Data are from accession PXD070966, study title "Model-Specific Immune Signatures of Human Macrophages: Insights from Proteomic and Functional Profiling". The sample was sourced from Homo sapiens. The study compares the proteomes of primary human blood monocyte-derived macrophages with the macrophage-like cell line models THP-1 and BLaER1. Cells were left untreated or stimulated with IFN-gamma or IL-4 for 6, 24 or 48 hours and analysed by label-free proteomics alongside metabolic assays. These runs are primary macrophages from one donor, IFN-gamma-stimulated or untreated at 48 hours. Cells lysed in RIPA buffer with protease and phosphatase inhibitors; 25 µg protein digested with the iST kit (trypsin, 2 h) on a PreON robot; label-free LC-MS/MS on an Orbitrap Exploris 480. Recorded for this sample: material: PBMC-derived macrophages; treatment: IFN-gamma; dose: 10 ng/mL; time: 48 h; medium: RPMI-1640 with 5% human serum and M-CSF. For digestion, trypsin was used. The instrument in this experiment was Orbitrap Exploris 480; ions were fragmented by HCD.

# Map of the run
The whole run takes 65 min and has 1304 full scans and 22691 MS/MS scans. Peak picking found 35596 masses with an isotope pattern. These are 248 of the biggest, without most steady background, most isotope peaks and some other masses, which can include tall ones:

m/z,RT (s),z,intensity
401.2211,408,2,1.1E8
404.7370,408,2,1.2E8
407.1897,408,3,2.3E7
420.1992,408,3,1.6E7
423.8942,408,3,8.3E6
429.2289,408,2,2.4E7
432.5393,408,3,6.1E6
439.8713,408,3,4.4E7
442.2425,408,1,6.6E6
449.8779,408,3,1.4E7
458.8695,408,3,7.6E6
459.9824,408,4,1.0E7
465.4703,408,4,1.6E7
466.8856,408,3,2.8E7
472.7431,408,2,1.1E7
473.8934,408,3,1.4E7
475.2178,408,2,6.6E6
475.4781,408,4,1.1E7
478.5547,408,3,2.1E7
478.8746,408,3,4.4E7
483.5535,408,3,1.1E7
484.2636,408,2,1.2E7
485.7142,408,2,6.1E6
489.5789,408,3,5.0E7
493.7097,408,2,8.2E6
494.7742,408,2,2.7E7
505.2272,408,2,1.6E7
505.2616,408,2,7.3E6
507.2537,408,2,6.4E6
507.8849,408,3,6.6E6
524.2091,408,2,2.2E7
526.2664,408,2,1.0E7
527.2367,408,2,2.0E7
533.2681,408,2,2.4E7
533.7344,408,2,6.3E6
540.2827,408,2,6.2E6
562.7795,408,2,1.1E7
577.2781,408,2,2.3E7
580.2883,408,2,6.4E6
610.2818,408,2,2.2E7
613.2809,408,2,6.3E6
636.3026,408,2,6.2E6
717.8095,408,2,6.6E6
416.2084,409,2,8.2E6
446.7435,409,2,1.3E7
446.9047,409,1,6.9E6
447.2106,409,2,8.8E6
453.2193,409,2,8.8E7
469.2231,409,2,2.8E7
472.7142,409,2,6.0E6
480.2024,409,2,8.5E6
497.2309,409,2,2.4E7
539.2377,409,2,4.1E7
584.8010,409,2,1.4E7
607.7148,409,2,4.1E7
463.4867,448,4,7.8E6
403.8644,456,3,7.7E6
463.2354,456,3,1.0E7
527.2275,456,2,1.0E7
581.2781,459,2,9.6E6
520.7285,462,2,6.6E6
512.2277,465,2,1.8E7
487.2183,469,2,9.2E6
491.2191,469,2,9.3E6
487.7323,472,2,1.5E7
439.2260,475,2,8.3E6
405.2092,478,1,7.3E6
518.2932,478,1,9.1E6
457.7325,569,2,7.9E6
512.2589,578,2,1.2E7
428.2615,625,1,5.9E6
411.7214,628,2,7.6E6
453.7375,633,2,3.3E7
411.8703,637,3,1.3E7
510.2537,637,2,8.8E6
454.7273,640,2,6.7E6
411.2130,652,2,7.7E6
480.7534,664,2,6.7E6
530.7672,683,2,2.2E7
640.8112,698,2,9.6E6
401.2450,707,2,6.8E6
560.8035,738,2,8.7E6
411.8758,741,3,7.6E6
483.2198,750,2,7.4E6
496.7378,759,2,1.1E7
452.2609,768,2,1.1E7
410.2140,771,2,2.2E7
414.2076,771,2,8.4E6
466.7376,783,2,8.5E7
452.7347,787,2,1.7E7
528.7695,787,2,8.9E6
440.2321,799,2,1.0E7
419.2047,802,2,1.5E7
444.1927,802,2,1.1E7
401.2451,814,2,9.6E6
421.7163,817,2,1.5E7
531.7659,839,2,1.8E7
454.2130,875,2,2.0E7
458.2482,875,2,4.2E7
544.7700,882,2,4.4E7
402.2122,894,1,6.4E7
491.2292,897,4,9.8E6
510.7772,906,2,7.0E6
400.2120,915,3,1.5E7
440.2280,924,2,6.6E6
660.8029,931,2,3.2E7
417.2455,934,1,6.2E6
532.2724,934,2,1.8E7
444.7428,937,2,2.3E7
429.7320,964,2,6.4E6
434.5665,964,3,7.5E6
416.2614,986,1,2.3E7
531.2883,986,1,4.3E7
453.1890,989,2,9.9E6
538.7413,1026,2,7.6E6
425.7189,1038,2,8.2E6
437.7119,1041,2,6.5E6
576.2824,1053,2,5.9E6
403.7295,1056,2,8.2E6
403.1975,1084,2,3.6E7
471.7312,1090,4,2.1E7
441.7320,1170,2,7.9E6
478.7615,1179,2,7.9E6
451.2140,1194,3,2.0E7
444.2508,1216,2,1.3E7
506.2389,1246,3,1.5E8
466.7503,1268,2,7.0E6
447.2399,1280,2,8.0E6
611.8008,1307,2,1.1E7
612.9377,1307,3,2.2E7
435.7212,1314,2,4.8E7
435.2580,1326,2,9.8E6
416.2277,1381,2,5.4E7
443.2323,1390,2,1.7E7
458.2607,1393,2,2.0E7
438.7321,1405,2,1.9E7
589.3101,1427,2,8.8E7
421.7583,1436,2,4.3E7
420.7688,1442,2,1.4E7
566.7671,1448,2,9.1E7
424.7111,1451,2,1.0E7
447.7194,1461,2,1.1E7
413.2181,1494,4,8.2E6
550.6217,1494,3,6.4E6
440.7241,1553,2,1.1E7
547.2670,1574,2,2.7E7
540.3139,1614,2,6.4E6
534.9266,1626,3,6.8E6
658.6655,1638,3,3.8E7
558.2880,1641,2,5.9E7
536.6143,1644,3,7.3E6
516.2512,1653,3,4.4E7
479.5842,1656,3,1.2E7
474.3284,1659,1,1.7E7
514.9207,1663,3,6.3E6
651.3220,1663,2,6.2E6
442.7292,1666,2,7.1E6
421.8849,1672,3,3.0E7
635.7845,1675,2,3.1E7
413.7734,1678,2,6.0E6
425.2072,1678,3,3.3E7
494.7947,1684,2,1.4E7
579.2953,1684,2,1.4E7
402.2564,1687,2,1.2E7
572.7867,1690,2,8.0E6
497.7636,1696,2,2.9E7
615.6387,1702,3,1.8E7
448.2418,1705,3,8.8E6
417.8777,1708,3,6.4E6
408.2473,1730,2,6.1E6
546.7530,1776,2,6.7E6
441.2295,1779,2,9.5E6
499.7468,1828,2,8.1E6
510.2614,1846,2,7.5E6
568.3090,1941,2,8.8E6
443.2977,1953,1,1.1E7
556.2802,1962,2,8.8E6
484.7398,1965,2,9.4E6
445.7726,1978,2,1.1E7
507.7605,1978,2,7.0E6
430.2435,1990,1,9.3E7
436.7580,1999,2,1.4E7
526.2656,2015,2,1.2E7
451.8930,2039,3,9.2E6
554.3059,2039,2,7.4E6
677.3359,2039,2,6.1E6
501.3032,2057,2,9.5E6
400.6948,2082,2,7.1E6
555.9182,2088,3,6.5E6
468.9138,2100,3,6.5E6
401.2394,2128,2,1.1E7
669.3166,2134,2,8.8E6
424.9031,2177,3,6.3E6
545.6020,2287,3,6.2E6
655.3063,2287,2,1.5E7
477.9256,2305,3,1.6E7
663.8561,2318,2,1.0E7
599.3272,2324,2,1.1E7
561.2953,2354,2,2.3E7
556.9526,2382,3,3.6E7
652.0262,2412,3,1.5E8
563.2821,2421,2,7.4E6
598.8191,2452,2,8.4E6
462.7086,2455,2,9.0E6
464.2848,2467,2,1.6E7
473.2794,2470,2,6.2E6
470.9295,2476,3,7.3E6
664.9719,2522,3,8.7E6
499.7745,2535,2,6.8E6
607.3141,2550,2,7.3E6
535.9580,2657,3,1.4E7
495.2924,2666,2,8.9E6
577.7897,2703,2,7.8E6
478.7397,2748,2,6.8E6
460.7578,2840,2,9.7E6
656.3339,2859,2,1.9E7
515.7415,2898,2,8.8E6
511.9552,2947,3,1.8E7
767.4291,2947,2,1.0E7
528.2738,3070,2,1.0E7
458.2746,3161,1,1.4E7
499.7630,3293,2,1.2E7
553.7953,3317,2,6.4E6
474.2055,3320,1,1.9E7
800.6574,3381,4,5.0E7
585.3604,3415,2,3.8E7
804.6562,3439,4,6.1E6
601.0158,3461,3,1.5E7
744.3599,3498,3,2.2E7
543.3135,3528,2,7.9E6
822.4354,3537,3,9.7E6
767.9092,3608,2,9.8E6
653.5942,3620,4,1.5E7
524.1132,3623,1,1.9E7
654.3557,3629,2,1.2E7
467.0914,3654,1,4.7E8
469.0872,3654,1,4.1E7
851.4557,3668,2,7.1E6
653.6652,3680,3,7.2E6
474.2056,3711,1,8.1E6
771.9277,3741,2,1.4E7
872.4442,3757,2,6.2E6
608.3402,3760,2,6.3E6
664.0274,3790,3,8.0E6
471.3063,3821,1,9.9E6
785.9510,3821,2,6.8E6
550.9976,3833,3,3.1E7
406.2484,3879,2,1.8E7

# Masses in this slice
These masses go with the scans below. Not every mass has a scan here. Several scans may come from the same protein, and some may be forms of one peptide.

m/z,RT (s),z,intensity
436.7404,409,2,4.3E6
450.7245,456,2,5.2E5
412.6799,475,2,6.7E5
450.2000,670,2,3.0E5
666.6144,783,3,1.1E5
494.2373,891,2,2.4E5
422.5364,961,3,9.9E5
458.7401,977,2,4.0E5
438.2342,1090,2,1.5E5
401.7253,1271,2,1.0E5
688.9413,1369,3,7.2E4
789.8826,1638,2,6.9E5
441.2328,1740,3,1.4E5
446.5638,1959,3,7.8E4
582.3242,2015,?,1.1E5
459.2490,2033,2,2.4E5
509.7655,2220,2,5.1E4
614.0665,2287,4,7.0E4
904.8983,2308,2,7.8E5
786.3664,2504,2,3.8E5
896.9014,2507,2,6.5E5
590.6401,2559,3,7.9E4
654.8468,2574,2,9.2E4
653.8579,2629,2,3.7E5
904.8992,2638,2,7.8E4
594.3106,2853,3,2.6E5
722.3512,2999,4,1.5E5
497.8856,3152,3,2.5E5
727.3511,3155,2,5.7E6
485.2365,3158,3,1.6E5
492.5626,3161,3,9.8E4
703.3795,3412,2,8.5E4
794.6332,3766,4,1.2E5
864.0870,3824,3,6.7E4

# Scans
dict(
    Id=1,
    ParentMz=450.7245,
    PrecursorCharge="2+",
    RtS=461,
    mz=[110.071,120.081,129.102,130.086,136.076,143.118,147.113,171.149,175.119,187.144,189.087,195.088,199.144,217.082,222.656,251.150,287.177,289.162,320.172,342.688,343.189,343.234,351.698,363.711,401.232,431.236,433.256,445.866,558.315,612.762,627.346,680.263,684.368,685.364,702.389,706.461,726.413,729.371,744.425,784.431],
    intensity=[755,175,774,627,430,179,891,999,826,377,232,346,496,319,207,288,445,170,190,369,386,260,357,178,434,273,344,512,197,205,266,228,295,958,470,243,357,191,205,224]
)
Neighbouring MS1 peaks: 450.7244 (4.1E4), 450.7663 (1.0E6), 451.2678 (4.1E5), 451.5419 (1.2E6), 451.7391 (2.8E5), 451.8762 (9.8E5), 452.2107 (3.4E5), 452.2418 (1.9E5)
Assigned peaks: none made
Candidates, best first: no peptide assigned

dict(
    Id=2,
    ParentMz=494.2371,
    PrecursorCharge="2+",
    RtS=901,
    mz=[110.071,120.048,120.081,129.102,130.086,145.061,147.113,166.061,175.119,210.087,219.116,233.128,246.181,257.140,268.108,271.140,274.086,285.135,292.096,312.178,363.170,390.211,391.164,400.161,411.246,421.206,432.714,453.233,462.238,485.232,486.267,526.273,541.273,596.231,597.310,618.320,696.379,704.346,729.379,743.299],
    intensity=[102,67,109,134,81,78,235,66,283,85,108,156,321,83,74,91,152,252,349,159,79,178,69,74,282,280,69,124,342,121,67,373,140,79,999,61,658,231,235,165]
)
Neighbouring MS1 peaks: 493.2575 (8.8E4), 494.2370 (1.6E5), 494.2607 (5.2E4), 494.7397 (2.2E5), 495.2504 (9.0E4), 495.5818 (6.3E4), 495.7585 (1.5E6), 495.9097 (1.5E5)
Assigned peaks: 110.07: immonium H, 145.06: b2, 175.12: y1, 274.09: b3-H2O, 292.10: b3, 312.18: y2, 363.17: a4, 391.16: b4, 411.25: y3, 462.24: precursor-CH4SO++, 485.23: precursor-H2O++, 526.27: y4, 597.31: y5, 696.38: y6
Candidates, best first: {"GSM[Oxidation]VADVHR": "99%"}
Source protein: Fructose-1,6-bisphosphatase 1 (FBP1, P09467) (or a close relative)

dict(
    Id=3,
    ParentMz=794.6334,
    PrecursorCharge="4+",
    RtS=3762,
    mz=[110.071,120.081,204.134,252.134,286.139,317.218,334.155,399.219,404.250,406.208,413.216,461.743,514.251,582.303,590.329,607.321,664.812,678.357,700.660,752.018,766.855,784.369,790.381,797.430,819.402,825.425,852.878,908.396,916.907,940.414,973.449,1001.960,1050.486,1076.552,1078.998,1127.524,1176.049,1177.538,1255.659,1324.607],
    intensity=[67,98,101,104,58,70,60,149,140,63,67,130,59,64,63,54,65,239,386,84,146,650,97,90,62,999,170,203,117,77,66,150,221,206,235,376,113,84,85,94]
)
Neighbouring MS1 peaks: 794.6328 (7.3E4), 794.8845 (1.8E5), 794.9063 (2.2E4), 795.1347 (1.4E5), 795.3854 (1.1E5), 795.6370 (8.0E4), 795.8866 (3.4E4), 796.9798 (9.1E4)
Assigned peaks: 110.07: immonium H, 120.08: immonium F, 204.13: y2, 252.13: internal PPG, 286.14: b3, 317.22: y3, 404.25: y4, 406.21: internal PPGPG, 413.22: b8++, 461.74: b9++, 590.33: y5, 607.32: b6, 678.36: b7, 700.66: y19+++, 752.02: y21+++, 766.86: y13++, 784.37: y22+++, 790.38: precursor-NH3++++, 797.43: a8, 825.43: b8, 852.88: y15++, 908.40: y16-NH3++, 916.91: y16++, 973.45: y17++, 1001.96: y18++, 1050.49: y19++, 1076.55: b11, 1079.00: y20++, 1127.52: y21++, 1176.05: y22++, 1177.54: y10, 1324.61: y11
Candidates, best first: {"DGLLAHAFPPGPGIQGDAHFDDDELWSLGK": "99%"}
Source protein: Matrix metalloproteinase-9 (MMP9, P14780)

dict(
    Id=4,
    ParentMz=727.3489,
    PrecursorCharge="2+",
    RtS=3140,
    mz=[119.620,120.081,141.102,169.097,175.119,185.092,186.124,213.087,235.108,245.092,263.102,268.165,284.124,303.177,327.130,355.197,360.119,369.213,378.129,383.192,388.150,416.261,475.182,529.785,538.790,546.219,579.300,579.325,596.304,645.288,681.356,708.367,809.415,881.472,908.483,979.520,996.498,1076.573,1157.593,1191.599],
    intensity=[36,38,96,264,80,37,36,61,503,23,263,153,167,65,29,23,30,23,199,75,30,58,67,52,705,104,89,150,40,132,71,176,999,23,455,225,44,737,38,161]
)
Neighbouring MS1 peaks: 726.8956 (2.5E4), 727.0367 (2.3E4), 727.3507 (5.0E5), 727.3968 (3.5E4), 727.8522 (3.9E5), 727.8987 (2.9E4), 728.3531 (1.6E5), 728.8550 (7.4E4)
Assigned peaks: 120.08: immonium F, 141.10: internal PA-CO, 169.10: internal PA, 175.12: y1, 185.09: internal DP-CO, 213.09: internal DP, 235.11: a2, 245.09: b2-H2O, 263.10: b2, 268.17: internal PAV, 284.12: internal DPA, 303.18: y2, 360.12: b3-H2O, 369.21: internal PAVT, 378.13: b3, 383.19: internal DPAV, 416.26: y3, 475.18: b4, 529.79: y9-H2O++, 538.79: y9++, 546.22: b5, 579.33: y4, 596.30: y10++, 645.29: b6, 708.37: y5, 809.42: y6, 908.48: y7, 979.52: y8, 1076.57: y9, 1191.60: y10
Candidates, best first: {"DFDPAVTEYIQR": "99%"}
Source protein: Fructose-1,6-bisphosphatase 1 (FBP1, P09467)

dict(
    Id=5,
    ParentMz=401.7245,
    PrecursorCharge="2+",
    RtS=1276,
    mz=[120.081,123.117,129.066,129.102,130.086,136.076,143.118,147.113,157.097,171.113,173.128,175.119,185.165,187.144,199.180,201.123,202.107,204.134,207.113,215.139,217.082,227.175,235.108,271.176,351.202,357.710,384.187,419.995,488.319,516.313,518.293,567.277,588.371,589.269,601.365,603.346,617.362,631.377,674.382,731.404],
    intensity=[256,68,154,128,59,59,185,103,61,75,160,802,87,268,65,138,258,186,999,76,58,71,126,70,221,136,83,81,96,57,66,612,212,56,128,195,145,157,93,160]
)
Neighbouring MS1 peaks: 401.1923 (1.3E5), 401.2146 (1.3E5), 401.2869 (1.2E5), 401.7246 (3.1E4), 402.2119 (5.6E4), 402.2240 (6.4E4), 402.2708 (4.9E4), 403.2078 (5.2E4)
Assigned peaks: 129.07: b2, 175.12: y1, 271.18: y2-NH3, 488.32: y4, 603.35: y5, 674.38: y6, 731.40: y7
Candidates, best first: {"AGADSLLR": "99%"}
Source protein: NF-kappa-B inhibitor epsilon (NFKBIE, O00221)

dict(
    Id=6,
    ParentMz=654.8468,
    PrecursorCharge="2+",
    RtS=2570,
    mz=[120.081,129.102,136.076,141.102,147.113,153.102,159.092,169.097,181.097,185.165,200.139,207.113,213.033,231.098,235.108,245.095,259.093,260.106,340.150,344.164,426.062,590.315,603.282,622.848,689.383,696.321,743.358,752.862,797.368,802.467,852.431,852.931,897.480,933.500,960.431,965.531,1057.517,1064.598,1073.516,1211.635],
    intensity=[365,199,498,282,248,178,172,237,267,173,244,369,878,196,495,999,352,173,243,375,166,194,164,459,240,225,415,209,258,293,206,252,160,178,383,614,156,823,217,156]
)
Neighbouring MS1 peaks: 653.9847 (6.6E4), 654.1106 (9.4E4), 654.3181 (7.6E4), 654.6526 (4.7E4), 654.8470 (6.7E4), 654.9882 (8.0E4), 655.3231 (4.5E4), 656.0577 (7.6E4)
Assigned peaks: 129.10: y1-H2O, 136.08: immonium Y, 147.11: y1, 181.10: b2-CH4SO, 245.10: b2, 344.16: b3, 590.32: y5, 622.85: precursor-CH4SO++, 689.38: y6, 802.47: y7, 965.53: y8, 1064.60: y9, 1211.64: y10
Candidates, best first: {"PM[Oxidation]VYLVNLSEK": "95%"}
Source protein: Obg-like ATPase 1 (OLA1, Q9NTK5)

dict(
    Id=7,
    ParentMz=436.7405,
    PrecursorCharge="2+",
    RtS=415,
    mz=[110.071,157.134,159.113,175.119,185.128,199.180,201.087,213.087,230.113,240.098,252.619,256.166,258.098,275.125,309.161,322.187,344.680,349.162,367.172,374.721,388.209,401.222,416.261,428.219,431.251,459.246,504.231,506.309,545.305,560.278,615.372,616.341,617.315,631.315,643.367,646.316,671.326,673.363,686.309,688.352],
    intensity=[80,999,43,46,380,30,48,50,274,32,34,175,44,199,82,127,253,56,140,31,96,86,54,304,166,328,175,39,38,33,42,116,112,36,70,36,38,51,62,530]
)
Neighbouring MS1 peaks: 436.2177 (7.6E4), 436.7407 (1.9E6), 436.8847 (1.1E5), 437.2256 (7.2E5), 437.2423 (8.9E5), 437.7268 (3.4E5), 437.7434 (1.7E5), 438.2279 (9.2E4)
Assigned peaks: 157.13: a2, 175.12: y1, 185.13: b2, 256.17: b3, 309.16: y4++, 344.68: y5++, 401.22: y6++, 617.32: y4, 671.33: y5-NH3, 688.35: y5
Candidates, best first: {"ALAQQWR": "80%"}
Source protein: von Willebrand factor A domain-containing protein 5B1 (VWA5B1, Q5TIE3), if the peptide is right

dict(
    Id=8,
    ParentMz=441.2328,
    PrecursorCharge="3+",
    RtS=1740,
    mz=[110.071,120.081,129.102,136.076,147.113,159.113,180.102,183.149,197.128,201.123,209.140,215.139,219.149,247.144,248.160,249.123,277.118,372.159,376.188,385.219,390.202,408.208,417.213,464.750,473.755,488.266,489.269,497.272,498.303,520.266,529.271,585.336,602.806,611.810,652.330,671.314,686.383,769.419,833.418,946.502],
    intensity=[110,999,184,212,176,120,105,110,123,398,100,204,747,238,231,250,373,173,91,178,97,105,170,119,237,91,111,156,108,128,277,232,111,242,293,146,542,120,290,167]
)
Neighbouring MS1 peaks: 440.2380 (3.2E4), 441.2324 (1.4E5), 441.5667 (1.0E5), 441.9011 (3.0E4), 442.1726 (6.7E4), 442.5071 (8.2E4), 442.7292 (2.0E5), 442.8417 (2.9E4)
Assigned peaks: 110.07: immonium H, 120.08: immonium F, 129.10: y1-H2O, 147.11: y1, 201.12: internal SL, 219.15: a2, 247.14: b2, 248.16: y2, 249.12: internal FE-CO, 277.12: internal FE, 376.19: b3, 385.22: y3, 390.20: internal FEL, 408.21: y7-H2O++, 417.21: y7++, 464.75: y8-H2O++, 473.76: y8++, 489.27: b4, 498.30: y4, 529.27: y9-H2O++, 585.34: y5, 602.81: y10-H2O++, 611.81: y10++, 686.38: y6, 769.42: y7-CH4SO, 833.42: y7, 946.50: y8
Candidates, best first: {"VFELM[Oxidation]TSLHTK": "99%"}
Source protein: Proteasome activator complex subunit 1 (PSME1, Q06323)

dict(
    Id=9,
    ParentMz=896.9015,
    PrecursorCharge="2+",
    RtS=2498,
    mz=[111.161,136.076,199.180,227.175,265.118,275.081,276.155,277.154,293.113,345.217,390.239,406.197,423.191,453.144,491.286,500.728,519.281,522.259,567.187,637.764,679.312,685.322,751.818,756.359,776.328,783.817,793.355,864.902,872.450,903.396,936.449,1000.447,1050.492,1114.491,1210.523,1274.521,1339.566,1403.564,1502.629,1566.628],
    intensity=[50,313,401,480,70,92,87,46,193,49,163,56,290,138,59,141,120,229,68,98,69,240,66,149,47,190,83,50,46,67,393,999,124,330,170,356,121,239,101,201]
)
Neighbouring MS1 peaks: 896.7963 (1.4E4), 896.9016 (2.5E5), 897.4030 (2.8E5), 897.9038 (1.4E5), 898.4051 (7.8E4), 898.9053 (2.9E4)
Assigned peaks: 136.08: immonium Y, 199.18: a2, 227.18: b2, 265.12: internal YE-CO, 275.08: internal C[Carbamidomethyl]N, 276.16: y2, 277.15: internal LY, 293.11: internal YE, 390.24: b3, 406.20: internal LYE, 423.19: y3, 453.14: internal YEC[Carbamidomethyl], 491.29: a4, 500.73: y8++, 519.28: b4, 522.26: y4, 567.19: internal YEC[Carbamidomethyl]N, 637.76: y10++, 679.31: b5, 685.32: y5, 751.82: y12-CH4SO++, 756.36: y6, 776.33: b6-NH3, 783.82: y12++, 793.36: b6, 864.90: precursor-CH4SO++, 903.40: y7, 936.45: y8-CH4SO, 1000.45: y8, 1050.49: y9-CH4SO, 1114.49: y9, 1210.52: y10-CH4SO, 1274.52: y10, 1339.57: y11-CH4SO, 1403.56: y11, 1502.63: y12-CH4SO, 1566.63: y12
Candidates, best first: {"LLYEC[Carbamidomethyl]NPM[Oxidation]AYVM[Oxidation]EK": "99%"}
Source protein: Fructose-1,6-bisphosphatase 1 (FBP1, P09467)

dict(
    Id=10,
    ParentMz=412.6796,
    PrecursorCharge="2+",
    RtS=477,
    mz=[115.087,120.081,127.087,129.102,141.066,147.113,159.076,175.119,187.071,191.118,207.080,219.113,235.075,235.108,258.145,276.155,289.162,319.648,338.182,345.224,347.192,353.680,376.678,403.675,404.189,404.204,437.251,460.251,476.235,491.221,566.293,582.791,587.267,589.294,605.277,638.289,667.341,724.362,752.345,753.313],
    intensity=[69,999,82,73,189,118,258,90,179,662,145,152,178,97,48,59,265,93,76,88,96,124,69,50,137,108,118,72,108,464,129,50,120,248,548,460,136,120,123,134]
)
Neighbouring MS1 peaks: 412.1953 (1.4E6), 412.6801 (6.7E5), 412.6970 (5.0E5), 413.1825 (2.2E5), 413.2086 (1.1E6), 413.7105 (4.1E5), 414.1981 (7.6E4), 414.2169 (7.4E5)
Assigned peaks: 120.08: immonium F, 159.08: a2, 175.12: y1, 187.07: b2, 235.11: internal FS, 289.16: y2, 319.65: y5++, 403.68: precursor-H2O++, 404.19: y3, 491.22: y4, 638.29: y5, 753.31: y6
Candidates, best first: {"ADFSDNR": "99%"}
Source protein: Beta-glucuronidase (GUSB, P08236)

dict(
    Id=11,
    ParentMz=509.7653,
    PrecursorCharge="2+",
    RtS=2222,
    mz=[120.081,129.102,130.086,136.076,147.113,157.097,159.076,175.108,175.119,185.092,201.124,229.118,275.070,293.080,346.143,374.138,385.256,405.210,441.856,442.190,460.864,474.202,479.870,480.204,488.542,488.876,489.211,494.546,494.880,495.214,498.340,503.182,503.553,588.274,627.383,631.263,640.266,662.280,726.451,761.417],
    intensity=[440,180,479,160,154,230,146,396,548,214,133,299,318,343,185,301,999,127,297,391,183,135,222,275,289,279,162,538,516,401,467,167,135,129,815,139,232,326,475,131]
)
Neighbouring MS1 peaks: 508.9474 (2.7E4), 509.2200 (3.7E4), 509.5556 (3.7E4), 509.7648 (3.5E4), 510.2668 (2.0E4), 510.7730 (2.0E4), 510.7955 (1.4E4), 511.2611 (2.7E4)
Assigned peaks: 175.12: y1, 201.12: a2, 229.12: b2, 489.21: b4
Candidates, best first: {"EVEMEIIR": "85%"}
Source protein: Storkhead-box protein 2 (STOX2, Q9P2F5)

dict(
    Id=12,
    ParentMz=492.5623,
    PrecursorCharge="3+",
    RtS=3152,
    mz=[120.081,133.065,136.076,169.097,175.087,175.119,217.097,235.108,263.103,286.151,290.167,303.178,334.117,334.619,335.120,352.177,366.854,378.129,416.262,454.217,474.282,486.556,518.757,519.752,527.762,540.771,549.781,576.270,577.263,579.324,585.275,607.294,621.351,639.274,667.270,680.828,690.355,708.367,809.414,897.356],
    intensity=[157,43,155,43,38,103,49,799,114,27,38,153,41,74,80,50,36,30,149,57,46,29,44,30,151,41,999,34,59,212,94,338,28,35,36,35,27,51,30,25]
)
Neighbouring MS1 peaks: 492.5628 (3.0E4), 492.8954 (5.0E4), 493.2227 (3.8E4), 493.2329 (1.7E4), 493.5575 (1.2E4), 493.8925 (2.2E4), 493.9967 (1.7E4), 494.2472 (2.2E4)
Assigned peaks: none made
Candidates, best first: none found

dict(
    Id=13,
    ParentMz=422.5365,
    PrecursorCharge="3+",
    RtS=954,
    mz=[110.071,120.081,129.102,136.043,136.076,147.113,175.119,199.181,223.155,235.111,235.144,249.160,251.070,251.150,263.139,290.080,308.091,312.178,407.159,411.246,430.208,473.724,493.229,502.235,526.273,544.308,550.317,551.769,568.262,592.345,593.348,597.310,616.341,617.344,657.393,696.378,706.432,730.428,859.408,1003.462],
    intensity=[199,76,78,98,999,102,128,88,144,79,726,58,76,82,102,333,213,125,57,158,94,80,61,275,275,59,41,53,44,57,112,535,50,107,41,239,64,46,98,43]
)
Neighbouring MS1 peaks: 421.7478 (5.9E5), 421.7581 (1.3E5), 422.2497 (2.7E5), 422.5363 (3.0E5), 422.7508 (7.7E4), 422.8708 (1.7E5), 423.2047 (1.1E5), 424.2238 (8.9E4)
Compared with scan 2, the neutral mass is about 278.13 Da heavier. Recurring here: that scan's y1, y2, y3, y4, y5 and y6.
Assigned peaks: 110.07: immonium H, 136.08: immonium Y, 175.12: y1, 235.14: a2, 251.07: internal SM[Dioxidation], 263.14: b2, 290.08: internal GSM[Dioxidation]-H2O, 308.09: internal GSM[Dioxidation], 312.18: y2, 407.16: internal VGSM[Dioxidation], 411.25: y3, 430.21: y7++, 473.72: y8++, 493.23: y9-H2O++, 502.24: y9++, 526.27: y4, 551.77: y10++, 597.31: y5, 696.38: y6, 859.41: y7, 1003.46: y9
Candidates, best first: {"YVGSM[Dioxidation]VADVHR": "90%"}
Source protein: Fructose-1,6-bisphosphatase 1 (FBP1, P09467) (or a close relative)

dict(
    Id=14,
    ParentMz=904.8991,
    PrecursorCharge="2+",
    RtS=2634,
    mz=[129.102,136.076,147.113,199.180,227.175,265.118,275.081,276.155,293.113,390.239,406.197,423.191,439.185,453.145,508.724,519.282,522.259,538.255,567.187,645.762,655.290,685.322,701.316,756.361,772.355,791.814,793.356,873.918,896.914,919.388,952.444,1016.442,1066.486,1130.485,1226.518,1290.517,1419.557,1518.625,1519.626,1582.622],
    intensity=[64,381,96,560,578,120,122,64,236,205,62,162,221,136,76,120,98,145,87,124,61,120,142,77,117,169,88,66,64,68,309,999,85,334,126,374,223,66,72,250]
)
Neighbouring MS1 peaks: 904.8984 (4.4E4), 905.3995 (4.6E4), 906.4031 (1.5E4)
Relative to scan 9, this peptide measures about 16.00 Da heavier. Shared peaks include that scan's b2, b3, b4, b6 and y2. Shifted by that mass: scan 9's y3 to 439.19, y4 to 538.26, y5 to 701.32, y6 to 772.36, y7 to 919.39.
Assigned peaks: 129.10: y1-H2O, 136.08: immonium Y, 147.11: y1, 199.18: a2, 227.18: b2, 265.12: internal YE-CO, 275.08: internal C[Carbamidomethyl]N, 276.16: y2, 293.11: internal YE, 390.24: b3, 406.20: internal LYE, 439.19: y3, 453.15: internal YEC[Carbamidomethyl], 508.72: y8++, 519.28: b4, 538.26: y4, 567.19: internal YEC[Carbamidomethyl]N, 645.76: y10++, 701.32: y5, 772.36: y6, 791.81: y12++, 793.36: b6, 919.39: y7, 952.44: y8-CH4SO, 1016.44: y8, 1066.49: y9-CH4SO, 1130.49: y9, 1226.52: y10-CH4SO, 1290.52: y10, 1419.56: y11, 1518.63: y12-CH4SO, 1519.63: y12-CH4SO isotope, 1582.62: y12
Candidates, best first: {"LLYEC[Carbamidomethyl]NPM[Oxidation]AYVM[Dioxidation]EK": "90%"}
Source protein: Fructose-1,6-bisphosphatase 1 (FBP1, P09467)

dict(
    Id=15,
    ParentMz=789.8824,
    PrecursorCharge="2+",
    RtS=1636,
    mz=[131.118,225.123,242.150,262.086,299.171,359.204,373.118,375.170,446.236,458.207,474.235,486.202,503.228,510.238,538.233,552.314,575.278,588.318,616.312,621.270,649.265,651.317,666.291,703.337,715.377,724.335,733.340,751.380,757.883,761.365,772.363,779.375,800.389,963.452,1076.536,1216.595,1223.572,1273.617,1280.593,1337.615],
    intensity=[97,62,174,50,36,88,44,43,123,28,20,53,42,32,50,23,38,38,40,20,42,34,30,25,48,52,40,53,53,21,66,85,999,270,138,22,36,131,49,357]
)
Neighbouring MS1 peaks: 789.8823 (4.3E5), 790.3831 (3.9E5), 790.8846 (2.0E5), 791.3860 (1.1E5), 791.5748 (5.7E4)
Assigned peaks: 225.12: b2-NH3, 242.15: b2, 262.09: internal GGM[Oxidation], 299.17: b3, 359.20: y3, 375.17: internal GGM[Oxidation]L, 446.24: y4, 486.20: b5-NH3, 503.23: b5, 552.31: b6-CH4SO, 575.28: y5, 588.32: a6, 616.31: b6, 703.34: y6, 715.38: b7-CH4SO, 724.34: y13-H2O++, 733.34: y13++, 751.38: a7, 757.88: precursor-CH4SO++, 761.37: b7-H2O, 779.38: b7, 800.39: y7, 963.45: y8, 1076.54: y9, 1216.60: y11-CH4SO, 1223.57: y10, 1273.62: y12-CH4SO, 1280.59: y11, 1337.62: y12
Candidates, best first: {"LQGGM[Oxidation]LYPQESPSR": "99%"}
Source protein: Beta-glucuronidase (GUSB, P08236)

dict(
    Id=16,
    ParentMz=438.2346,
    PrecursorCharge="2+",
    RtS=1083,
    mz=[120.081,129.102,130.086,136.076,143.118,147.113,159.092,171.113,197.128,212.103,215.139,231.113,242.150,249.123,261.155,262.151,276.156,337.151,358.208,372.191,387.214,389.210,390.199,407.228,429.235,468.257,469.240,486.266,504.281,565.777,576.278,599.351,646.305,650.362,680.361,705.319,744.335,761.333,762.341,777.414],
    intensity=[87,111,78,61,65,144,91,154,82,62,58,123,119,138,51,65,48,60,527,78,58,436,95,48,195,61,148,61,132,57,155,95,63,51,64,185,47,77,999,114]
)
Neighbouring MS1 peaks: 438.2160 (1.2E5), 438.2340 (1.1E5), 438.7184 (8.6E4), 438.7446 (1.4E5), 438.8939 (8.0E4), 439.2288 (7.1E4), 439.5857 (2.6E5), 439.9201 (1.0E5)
Assigned peaks: 120.08: immonium F, 129.10: y1-H2O, 130.09: y1-NH3, 147.11: y1, 249.12: a2, 261.16: y2, 358.21: y3, 372.19: b3-H2O, 390.20: b3, 468.26: y4-H2O, 469.24: y4-NH3, 486.27: y4, 599.35: y5
Candidates, best first: {"EFLQPNK": "99%"}
Source protein: 2'-5'-oligoadenylate synthase 2 (OAS2, P29728)

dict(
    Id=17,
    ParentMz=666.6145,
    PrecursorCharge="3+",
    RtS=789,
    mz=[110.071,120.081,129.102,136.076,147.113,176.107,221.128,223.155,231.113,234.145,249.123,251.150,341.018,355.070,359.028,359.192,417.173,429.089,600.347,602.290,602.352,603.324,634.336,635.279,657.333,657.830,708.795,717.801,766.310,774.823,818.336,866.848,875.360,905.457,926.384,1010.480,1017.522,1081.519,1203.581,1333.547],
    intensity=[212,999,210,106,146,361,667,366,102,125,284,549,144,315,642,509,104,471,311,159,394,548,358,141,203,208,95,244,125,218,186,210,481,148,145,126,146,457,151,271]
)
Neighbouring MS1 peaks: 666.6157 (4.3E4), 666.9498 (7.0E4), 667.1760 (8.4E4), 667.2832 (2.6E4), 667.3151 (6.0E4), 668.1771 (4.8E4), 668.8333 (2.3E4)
Assigned peaks: 110.07: immonium H, 120.08: immonium F, 129.10: y1-H2O, 136.08: immonium Y, 147.11: y1, 221.13: a2, 231.11: b2-H2O, 249.12: b2, 359.19: y3, 417.17: internal TNSN, 708.80: y12-H2O++, 717.80: y12++, 766.31: y13-NH3++, 774.82: y13++, 818.34: y14++, 866.85: y15-NH3++, 875.36: y15++, 1333.55: y11
Candidates, best first: {"FTNSNTPNSYNHM[Oxidation]DPDK": "90%"}
Source protein: Torsin-1A-interacting protein 1 (TOR1AIP1, Q5JTV8)

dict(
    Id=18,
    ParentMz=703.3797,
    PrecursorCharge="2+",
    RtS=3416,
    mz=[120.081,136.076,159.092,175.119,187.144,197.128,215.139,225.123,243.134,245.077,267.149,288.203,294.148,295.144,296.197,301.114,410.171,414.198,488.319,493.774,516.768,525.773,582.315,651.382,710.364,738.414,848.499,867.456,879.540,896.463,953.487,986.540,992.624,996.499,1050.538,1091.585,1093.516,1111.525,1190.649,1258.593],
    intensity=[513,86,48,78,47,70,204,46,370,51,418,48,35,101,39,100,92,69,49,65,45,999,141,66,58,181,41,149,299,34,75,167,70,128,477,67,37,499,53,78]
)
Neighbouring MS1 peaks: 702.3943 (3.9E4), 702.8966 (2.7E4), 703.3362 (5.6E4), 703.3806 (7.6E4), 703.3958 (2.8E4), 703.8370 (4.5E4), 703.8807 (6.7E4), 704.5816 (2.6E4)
Assigned peaks: 120.08: immonium F, 175.12: y1, 215.14: a2, 225.12: b2-H2O, 243.13: b2, 493.77: y10-CH4SO++, 516.77: y10-H2O++, 525.77: y10++, 582.32: y11++, 710.36: y6, 896.46: y8, 953.49: y9, 986.54: y10-CH4SO, 1050.54: y10
Candidates, best first: {"ELLPGSVM[Oxidation]LGFAR": "99%"}
Source protein: Interferon-induced 35 kDa protein (IFI35, P80217)
Probably mixed in: FFDEESYSLLR [z=2] - 288.20: y2, 295.14: b2, 410.17: b3, 488.32: y4, 651.38: y5, 738.41: y6, 867.46: y7, 996.50: y8, 1111.53: y9, 1258.59: y10

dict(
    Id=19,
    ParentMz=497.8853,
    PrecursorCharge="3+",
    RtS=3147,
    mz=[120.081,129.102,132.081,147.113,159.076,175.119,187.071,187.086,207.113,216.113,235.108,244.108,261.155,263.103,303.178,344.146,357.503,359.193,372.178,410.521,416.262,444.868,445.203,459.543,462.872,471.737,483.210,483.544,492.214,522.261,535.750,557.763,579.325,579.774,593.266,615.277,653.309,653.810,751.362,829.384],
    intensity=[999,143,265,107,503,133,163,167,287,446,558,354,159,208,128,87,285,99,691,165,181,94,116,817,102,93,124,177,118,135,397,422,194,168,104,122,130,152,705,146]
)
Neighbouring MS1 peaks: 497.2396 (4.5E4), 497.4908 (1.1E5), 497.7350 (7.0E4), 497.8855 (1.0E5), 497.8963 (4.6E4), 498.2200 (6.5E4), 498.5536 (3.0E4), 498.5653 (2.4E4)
Relative to scan 4, this peptide measures about 37.95 Da heavier. Recurring here: that scan's b2, y1, y2, y3 and y4. Shifted by that mass, divided by the ion's charge: that scan's y9++ to 557.76, y10++ to 615.28.
Assigned peaks: 120.08: immonium F, 175.12: y1, 235.11: a2, 263.10: b2, 303.18: y2, 372.18: y9+++, 410.52: y10+++, 416.26: y3, 459.54: y11+++, 492.21: precursor-NH3+++, 557.76: y9++, 579.33: y4, 615.28: y10++
Candidates, best first: {"DFDPAVTEYIQR with a calcium ion in place of two protons (+37.947 Da) (unlocalised)": "90%"}
Source protein: Fructose-1,6-bisphosphatase 1 (FBP1, P09467)

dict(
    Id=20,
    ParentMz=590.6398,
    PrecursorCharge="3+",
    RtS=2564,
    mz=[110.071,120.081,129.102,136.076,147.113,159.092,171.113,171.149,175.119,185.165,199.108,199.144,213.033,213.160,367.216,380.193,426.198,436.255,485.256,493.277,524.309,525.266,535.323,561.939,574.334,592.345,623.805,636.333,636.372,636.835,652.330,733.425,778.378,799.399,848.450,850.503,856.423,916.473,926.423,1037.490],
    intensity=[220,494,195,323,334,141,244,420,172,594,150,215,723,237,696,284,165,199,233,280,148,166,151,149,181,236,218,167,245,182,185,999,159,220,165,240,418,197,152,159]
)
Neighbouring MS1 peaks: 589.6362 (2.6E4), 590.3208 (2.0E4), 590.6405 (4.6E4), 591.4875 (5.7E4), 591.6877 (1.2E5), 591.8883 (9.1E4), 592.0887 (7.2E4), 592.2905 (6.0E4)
Assigned peaks: 110.07: immonium H, 120.08: immonium F, 129.10: y1-H2O, 147.11: y1, 171.11: internal VA, 185.17: internal LV-CO, 199.11: internal PT, 213.16: internal LV, 367.22: y7++, 380.19: b3, 436.26: y4, 493.28: b4, 535.32: y5, 574.33: b5-H2O, 592.35: b5, 636.37: y6, 733.43: y7, 848.45: y8, 1037.49: b9
Candidates, best first: {"EIHLVSNEDPTVAAFK": "99%"}
Source protein: Protein mono-ADP-ribosyltransferase PARP9 (PARP9, Q8IXQ6)

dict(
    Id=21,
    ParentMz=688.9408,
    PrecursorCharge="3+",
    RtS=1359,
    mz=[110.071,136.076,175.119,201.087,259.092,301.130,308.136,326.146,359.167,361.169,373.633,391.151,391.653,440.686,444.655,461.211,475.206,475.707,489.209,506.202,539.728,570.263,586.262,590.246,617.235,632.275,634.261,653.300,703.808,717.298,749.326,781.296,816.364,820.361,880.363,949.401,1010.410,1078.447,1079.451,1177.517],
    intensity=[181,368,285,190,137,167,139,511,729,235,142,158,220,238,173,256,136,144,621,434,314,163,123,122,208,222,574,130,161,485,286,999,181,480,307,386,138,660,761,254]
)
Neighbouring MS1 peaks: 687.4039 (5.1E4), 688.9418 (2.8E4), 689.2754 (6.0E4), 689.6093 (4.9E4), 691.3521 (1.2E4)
Assigned peaks: 110.07: immonium H, 136.08: immonium Y, 175.12: y1, 308.14: b3-H2O, 326.15: b3, 444.66: y6++, 461.21: a4, 475.21: b8++, 475.71: b8++ isotope, 489.21: b4, 539.73: b9++, 586.26: b5, 590.25: internal PYAEE, 749.33: b6, 820.36: b7, 949.40: b8, 1078.45: b9, 1079.45: b9 isotope, 1177.52: b10
Candidates, best first: {"TSHYPYAEEVM[Oxidation]QM[Dioxidation]C[Carbamidomethyl]DR": "90%"}
Source protein: Beta-glucuronidase (GUSB, P08236)

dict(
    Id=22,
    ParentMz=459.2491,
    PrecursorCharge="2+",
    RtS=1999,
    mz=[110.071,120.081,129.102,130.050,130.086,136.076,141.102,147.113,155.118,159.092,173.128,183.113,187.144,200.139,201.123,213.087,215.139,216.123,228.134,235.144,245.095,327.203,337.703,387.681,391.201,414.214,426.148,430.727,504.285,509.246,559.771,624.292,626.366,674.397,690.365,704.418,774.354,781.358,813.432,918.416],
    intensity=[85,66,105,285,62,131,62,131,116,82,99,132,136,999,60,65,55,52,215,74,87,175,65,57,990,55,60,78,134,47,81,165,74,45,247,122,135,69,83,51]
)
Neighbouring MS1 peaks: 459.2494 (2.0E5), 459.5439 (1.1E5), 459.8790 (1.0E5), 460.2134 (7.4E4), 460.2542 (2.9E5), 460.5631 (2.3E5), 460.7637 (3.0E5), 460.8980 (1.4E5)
Assigned peaks: 129.10: y1-H2O, 130.09: y1-NH3, 147.11: y1, 159.09: immonium W, 200.14: a2, 228.13: b2, 245.10: internal PM[Oxidation], 327.20: y3-CH4SO, 391.20: y3, 414.21: b3, 504.29: y4, 626.37: y5-CH4SO, 690.37: y5
Candidates, best first: {"NIWIPM[Oxidation]K": "85%", "NIWIP[Oxidation]MK": "10%"}
Positional isomers that this scan does not fully resolve.
Source protein: ATP synthase F(0) complex subunit j, mitochondrial (ATP5MJ, P56378)

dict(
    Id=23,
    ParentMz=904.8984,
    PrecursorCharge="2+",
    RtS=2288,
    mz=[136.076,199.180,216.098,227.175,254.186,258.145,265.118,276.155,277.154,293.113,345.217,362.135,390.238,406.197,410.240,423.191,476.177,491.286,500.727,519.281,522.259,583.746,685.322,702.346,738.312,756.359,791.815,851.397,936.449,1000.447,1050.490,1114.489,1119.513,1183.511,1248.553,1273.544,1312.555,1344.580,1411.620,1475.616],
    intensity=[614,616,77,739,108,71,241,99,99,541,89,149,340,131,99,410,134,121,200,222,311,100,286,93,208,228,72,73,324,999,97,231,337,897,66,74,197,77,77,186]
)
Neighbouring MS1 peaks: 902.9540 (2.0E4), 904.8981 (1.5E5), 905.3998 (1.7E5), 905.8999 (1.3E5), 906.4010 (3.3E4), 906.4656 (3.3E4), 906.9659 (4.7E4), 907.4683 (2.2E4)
Same precursor as scan 14, but 6 min earlier. A modification may sit on another residue here, which would move the fragments between the two sites. Shared peaks include scan 14's b2, b3, b4, y2 and y12++.
Assigned peaks: 136.08: immonium Y, 199.18: a2, 227.18: b2, 258.15: y2-H2O, 276.16: y2, 390.24: b3, 406.20: internal LYE, 423.19: y3, 491.29: a4, 519.28: b4, 522.26: y4, 685.32: y5, 756.36: y6, 791.82: y12++
Candidates, best first: {"LLYEC[Carbamidomethyl]NPM[Dioxidation]AYVM[Oxidation]EK": "85%"}
Source protein: Fructose-1,6-bisphosphatase 1 (FBP1, P09467)

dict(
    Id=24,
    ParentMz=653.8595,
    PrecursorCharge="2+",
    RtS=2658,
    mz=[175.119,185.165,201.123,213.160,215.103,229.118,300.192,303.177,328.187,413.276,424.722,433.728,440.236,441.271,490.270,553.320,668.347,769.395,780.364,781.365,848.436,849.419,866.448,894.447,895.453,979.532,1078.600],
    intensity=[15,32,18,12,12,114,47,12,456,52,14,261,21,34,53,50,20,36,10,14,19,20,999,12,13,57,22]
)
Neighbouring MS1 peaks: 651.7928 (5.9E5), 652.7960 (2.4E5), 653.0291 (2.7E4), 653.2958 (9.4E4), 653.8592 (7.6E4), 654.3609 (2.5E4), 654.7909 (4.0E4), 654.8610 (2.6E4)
Assigned peaks: 175.12: y1, 185.17: internal VI-CO, 201.12: a2, 213.16: internal VI, 215.10: internal DV, 229.12: b2, 300.19: a3, 303.18: y2, 328.19: b3, 413.28: a4, 424.72: y7-H2O++, 433.73: y7++, 440.24: y3, 441.27: b4, 490.27: y8++, 553.32: y4, 668.35: y5, 769.40: y6, 848.44: y7-H2O, 849.42: y7-NH3, 866.45: y7, 979.53: y8, 1078.60: y9
Candidates, best first: {"LDVIPTDIHQR": "99%"}
Source protein: Fructose-1,6-bisphosphatase 1 (FBP1, P09467)

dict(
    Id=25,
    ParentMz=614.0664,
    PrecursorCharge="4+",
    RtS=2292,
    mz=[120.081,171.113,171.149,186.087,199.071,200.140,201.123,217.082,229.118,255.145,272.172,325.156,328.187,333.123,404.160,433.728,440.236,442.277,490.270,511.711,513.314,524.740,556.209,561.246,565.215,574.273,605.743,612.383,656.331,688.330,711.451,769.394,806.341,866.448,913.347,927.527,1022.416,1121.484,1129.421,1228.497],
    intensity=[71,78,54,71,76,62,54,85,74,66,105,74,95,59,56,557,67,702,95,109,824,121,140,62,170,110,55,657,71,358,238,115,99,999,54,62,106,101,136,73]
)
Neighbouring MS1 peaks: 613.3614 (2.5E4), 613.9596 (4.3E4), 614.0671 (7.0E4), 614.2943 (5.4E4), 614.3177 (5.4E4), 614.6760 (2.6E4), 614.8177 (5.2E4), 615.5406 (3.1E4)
Assigned peaks: 186.09: b3, 328.19: internal VLD, 333.12: b4, 404.16: b5, 433.73: y7++, 440.24: y3, 490.27: y8++, 524.74: b11++, 574.27: b12++, 688.33: b14++, 769.39: y6, 866.45: y7
Candidates, best first: {"AGGM[Oxidation]ATTGK[Carbamidomethyl]EAVLDVIPTDIHQR": "35%"}
Source protein: Fructose-1,6-bisphosphatase 1 (FBP1, P09467), if the peptide is right

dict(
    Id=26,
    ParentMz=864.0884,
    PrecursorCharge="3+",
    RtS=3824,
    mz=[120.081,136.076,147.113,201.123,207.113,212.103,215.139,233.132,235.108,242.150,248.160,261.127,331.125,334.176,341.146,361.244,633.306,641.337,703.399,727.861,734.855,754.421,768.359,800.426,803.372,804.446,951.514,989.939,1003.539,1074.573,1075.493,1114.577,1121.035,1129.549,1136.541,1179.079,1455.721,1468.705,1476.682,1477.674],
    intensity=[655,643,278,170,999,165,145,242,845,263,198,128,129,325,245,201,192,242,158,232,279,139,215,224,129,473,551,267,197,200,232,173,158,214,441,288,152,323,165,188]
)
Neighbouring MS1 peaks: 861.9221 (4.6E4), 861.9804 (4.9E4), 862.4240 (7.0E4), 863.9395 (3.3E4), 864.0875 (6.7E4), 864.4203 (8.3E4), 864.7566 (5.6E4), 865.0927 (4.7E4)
Assigned peaks: 120.08: immonium F, 136.08: immonium Y, 147.11: y1, 207.11: a2, 212.10: internal PN, 215.14: internal LT, 235.11: b2, 248.16: y2, 334.18: b3, 341.15: internal EPN, 361.24: y3, 703.40: y6, 727.86: y12++, 804.45: y7, 951.51: y8, 1114.58: y9, 1136.54: b9, 1476.68: b12, 1477.67: b12 isotope
Candidates, best first: {"SFVLEFHFEPNEYFTNEVLTK": "99%"}
Source protein: Nucleosome assembly protein 1-like 1 (NAP1L1, P55209)

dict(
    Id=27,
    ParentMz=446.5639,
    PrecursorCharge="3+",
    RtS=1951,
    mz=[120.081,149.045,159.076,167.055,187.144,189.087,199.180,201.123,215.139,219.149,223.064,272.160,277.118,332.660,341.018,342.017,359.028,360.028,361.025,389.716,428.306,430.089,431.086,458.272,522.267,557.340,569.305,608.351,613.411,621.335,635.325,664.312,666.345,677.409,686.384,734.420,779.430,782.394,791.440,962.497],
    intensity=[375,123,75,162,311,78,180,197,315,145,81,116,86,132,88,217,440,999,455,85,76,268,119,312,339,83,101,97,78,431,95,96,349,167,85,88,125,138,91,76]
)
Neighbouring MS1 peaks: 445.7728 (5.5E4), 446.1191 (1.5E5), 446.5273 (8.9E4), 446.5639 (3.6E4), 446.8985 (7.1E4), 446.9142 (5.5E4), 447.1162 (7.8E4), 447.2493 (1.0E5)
Assigned peaks: 120.08: immonium F, 219.15: a2, 686.38: y6, 962.50: y8
Candidates, best first: {"VFELM[Dioxidation]TSLHTK": "25%"}
Source protein: Proteasome activator complex subunit 1 (PSME1, Q06323), if the peptide is right

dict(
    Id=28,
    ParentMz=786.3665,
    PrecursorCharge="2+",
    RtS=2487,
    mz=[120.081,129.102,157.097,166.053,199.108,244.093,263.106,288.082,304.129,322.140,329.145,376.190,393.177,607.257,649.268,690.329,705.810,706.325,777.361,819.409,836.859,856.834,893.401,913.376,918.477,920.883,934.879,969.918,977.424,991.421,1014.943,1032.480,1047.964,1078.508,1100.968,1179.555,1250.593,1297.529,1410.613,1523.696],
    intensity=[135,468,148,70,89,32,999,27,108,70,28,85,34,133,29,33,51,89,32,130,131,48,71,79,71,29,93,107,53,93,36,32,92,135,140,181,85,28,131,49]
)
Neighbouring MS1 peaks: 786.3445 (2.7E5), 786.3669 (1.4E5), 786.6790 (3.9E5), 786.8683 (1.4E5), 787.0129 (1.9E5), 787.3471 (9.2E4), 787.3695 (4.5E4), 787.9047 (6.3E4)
Assigned peaks: 120.08: immonium F, 129.10: y1-H2O, 304.13: b3-H2O, 322.14: b3, 393.18: b4, 607.26: y5, 690.33: y12-H2O++, 706.33: y6, 777.36: precursor-H2O++, 819.41: y7, 918.48: y8, 1078.51: y9, 1179.56: y10, 1250.59: y11
Candidates, best first: {"SSFATC[Carbamidomethyl]VLVSEEDK": "99%"}
Source protein: Fructose-1,6-bisphosphatase 1 (FBP1, P09467)

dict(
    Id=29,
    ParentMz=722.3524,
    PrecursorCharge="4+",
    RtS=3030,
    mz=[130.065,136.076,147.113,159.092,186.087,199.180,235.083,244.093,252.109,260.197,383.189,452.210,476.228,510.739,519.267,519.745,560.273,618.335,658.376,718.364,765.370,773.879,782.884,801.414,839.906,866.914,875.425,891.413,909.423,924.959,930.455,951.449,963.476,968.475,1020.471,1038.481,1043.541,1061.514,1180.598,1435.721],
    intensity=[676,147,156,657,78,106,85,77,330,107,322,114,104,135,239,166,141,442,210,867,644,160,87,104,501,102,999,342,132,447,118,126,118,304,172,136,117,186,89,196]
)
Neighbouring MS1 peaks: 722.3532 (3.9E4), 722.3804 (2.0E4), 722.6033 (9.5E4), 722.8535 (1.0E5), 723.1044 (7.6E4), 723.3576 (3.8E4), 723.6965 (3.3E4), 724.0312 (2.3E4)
Assigned peaks: 136.08: immonium Y, 147.11: y1, 159.09: immonium W, 186.09: internal AN, 235.08: b2-NH3, 244.09: internal NE, 252.11: b2, 260.20: y2, 383.19: b7++, 476.23: b8++, 510.74: b9-H2O++, 519.27: b5, 519.75: b9++, 560.27: y15+++, 618.34: b6, 718.36: y13++, 765.37: b7, 773.88: y14-H2O++, 782.88: y14++, 801.41: y7, 839.91: y15++, 866.91: y16-NH3++, 875.43: y16++, 924.96: y17++, 930.46: y8, 951.45: b8, 968.48: y18++, 1020.47: b9-H2O, 1038.48: b9, 1043.54: y9, 1061.51: y19++, 1180.60: y10, 1435.72: y13
Candidates, best first: {"NHPAVVM[Oxidation]WSVANEPASHLESAGYYLK": "99%"}
Source protein: Beta-glucuronidase (GUSB, P08236)

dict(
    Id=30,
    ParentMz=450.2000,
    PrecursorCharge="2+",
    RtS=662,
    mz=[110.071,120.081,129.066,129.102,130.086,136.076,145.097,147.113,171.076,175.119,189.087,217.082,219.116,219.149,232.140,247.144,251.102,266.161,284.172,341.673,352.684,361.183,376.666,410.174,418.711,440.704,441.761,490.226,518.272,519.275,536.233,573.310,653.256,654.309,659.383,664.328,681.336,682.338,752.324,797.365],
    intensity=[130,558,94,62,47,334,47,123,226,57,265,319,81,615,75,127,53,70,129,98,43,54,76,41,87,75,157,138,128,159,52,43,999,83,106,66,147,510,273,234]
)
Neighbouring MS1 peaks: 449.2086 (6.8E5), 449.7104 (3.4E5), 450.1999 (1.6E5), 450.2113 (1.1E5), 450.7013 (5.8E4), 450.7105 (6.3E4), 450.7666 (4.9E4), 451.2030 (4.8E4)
Assigned peaks: 120.08: immonium F, 175.12: y1, 219.15: a2, 232.14: y2, 247.14: b2, 361.18: y3, 376.67: y6++, 410.17: b3, 490.23: y4, 653.26: y5, 752.32: y6
Candidates, best first: {"FVM[Dioxidation]EEGR": "90%"}
Source protein: Fructose-1,6-bisphosphatase 1 (FBP1, P09467)

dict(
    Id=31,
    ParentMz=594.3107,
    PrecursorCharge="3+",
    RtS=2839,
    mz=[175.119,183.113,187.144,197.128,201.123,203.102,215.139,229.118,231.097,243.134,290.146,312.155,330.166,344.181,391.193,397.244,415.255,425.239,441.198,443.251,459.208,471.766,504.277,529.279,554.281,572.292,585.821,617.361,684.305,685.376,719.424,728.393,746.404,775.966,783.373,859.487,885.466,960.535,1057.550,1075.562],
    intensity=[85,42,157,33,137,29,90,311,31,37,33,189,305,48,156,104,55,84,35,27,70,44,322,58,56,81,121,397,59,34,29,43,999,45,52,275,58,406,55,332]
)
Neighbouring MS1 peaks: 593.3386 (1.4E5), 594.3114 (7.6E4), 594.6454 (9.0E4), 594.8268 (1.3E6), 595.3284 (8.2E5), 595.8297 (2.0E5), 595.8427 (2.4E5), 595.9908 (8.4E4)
Assigned peaks: none made
Candidates, best first: no confident match

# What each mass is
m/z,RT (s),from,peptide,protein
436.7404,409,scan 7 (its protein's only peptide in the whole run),ALAQQWR (uncertain),"VWA5B1, if the peptide is right (rests on one peptide)"
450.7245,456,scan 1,unlabelled,-
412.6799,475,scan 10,ADFSDNR,GUSB
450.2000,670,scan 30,FVM[Dioxidation]EEGR,FBP1
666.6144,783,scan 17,FTNSNTPNSYNHM[Oxidation]DPDK,TOR1AIP1
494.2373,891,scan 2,GSM[Oxidation]VADVHR,FBP1 (or a close relative)
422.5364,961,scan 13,YVGSM[Dioxidation]VADVHR,FBP1 (or a close relative)
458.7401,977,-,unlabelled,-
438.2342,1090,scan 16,EFLQPNK,OAS2
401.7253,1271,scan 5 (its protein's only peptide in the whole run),AGADSLLR,NFKBIE (rests on one peptide)
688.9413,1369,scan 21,TSHYPYAEEVM[Oxidation]QM[Dioxidation]C[Carbamidomethyl]DR,GUSB
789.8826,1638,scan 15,LQGGM[Oxidation]LYPQESPSR,GUSB
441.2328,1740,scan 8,VFELM[Oxidation]TSLHTK,PSME1
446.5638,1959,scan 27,VFELM[Dioxidation]TSLHTK (only a guess),"PSME1, if the peptide is right"
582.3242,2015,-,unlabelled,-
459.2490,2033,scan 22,NIWIPM[Oxidation]K (site uncertain),ATP5MJ
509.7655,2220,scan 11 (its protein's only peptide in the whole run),EVEMEIIR,STOX2 (rests on one peptide)
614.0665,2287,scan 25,AGGM[Oxidation]ATTGK[Carbamidomethyl]EAVLDVIPTDIHQR (only a guess),"FBP1, if the peptide is right"
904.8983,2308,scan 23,LLYEC[Carbamidomethyl]NPM[Dioxidation]AYVM[Oxidation]EK,FBP1
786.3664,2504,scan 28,SSFATC[Carbamidomethyl]VLVSEEDK,FBP1
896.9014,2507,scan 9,LLYEC[Carbamidomethyl]NPM[Oxidation]AYVM[Oxidation]EK,FBP1
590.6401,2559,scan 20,EIHLVSNEDPTVAAFK,PARP9
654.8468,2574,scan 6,PM[Oxidation]VYLVNLSEK,OLA1
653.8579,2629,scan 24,LDVIPTDIHQR,FBP1
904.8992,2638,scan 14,LLYEC[Carbamidomethyl]NPM[Oxidation]AYVM[Dioxidation]EK,FBP1
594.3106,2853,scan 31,unlabelled,-
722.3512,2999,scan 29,NHPAVVM[Oxidation]WSVANEPASHLESAGYYLK,GUSB
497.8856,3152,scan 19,"DFDPAVTEYIQR and a calcium ion in place of two protons (+37.947 Da), position not fixed by the fragments",FBP1
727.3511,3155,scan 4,DFDPAVTEYIQR,FBP1
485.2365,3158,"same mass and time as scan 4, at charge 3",DFDPAVTEYIQR,FBP1
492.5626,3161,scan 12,unlabelled,-
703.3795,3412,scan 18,ELLPGSVM[Oxidation]LGFAR,IFI35
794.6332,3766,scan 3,DGLLAHAFPPGPGIQGDAHFDDDELWSLGK,MMP9
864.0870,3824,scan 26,SFVLEFHFEPNEYFTNEVLTK,NAP1L1

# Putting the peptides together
- Scans 2, 4, 9, 13, 14, 19, 23, 24, 28 and 30: 7 peptides of Fructose-1,6-bisphosphatase 1 (FBP1, P09467). These scans cover residues 17-23, 88-101, 219-230, 245-255, 278-291 and 304-314 of its 338 residues. 2 of the peptides could also come from a close relative. Scan 25 may belong here too.
- Scans 10, 15, 21 and 29: 4 peptides of Beta-glucuronidase (GUSB, P08236). These scans cover residues 23-36, 49-55, 383-398 and 439-464 of its 651 residues.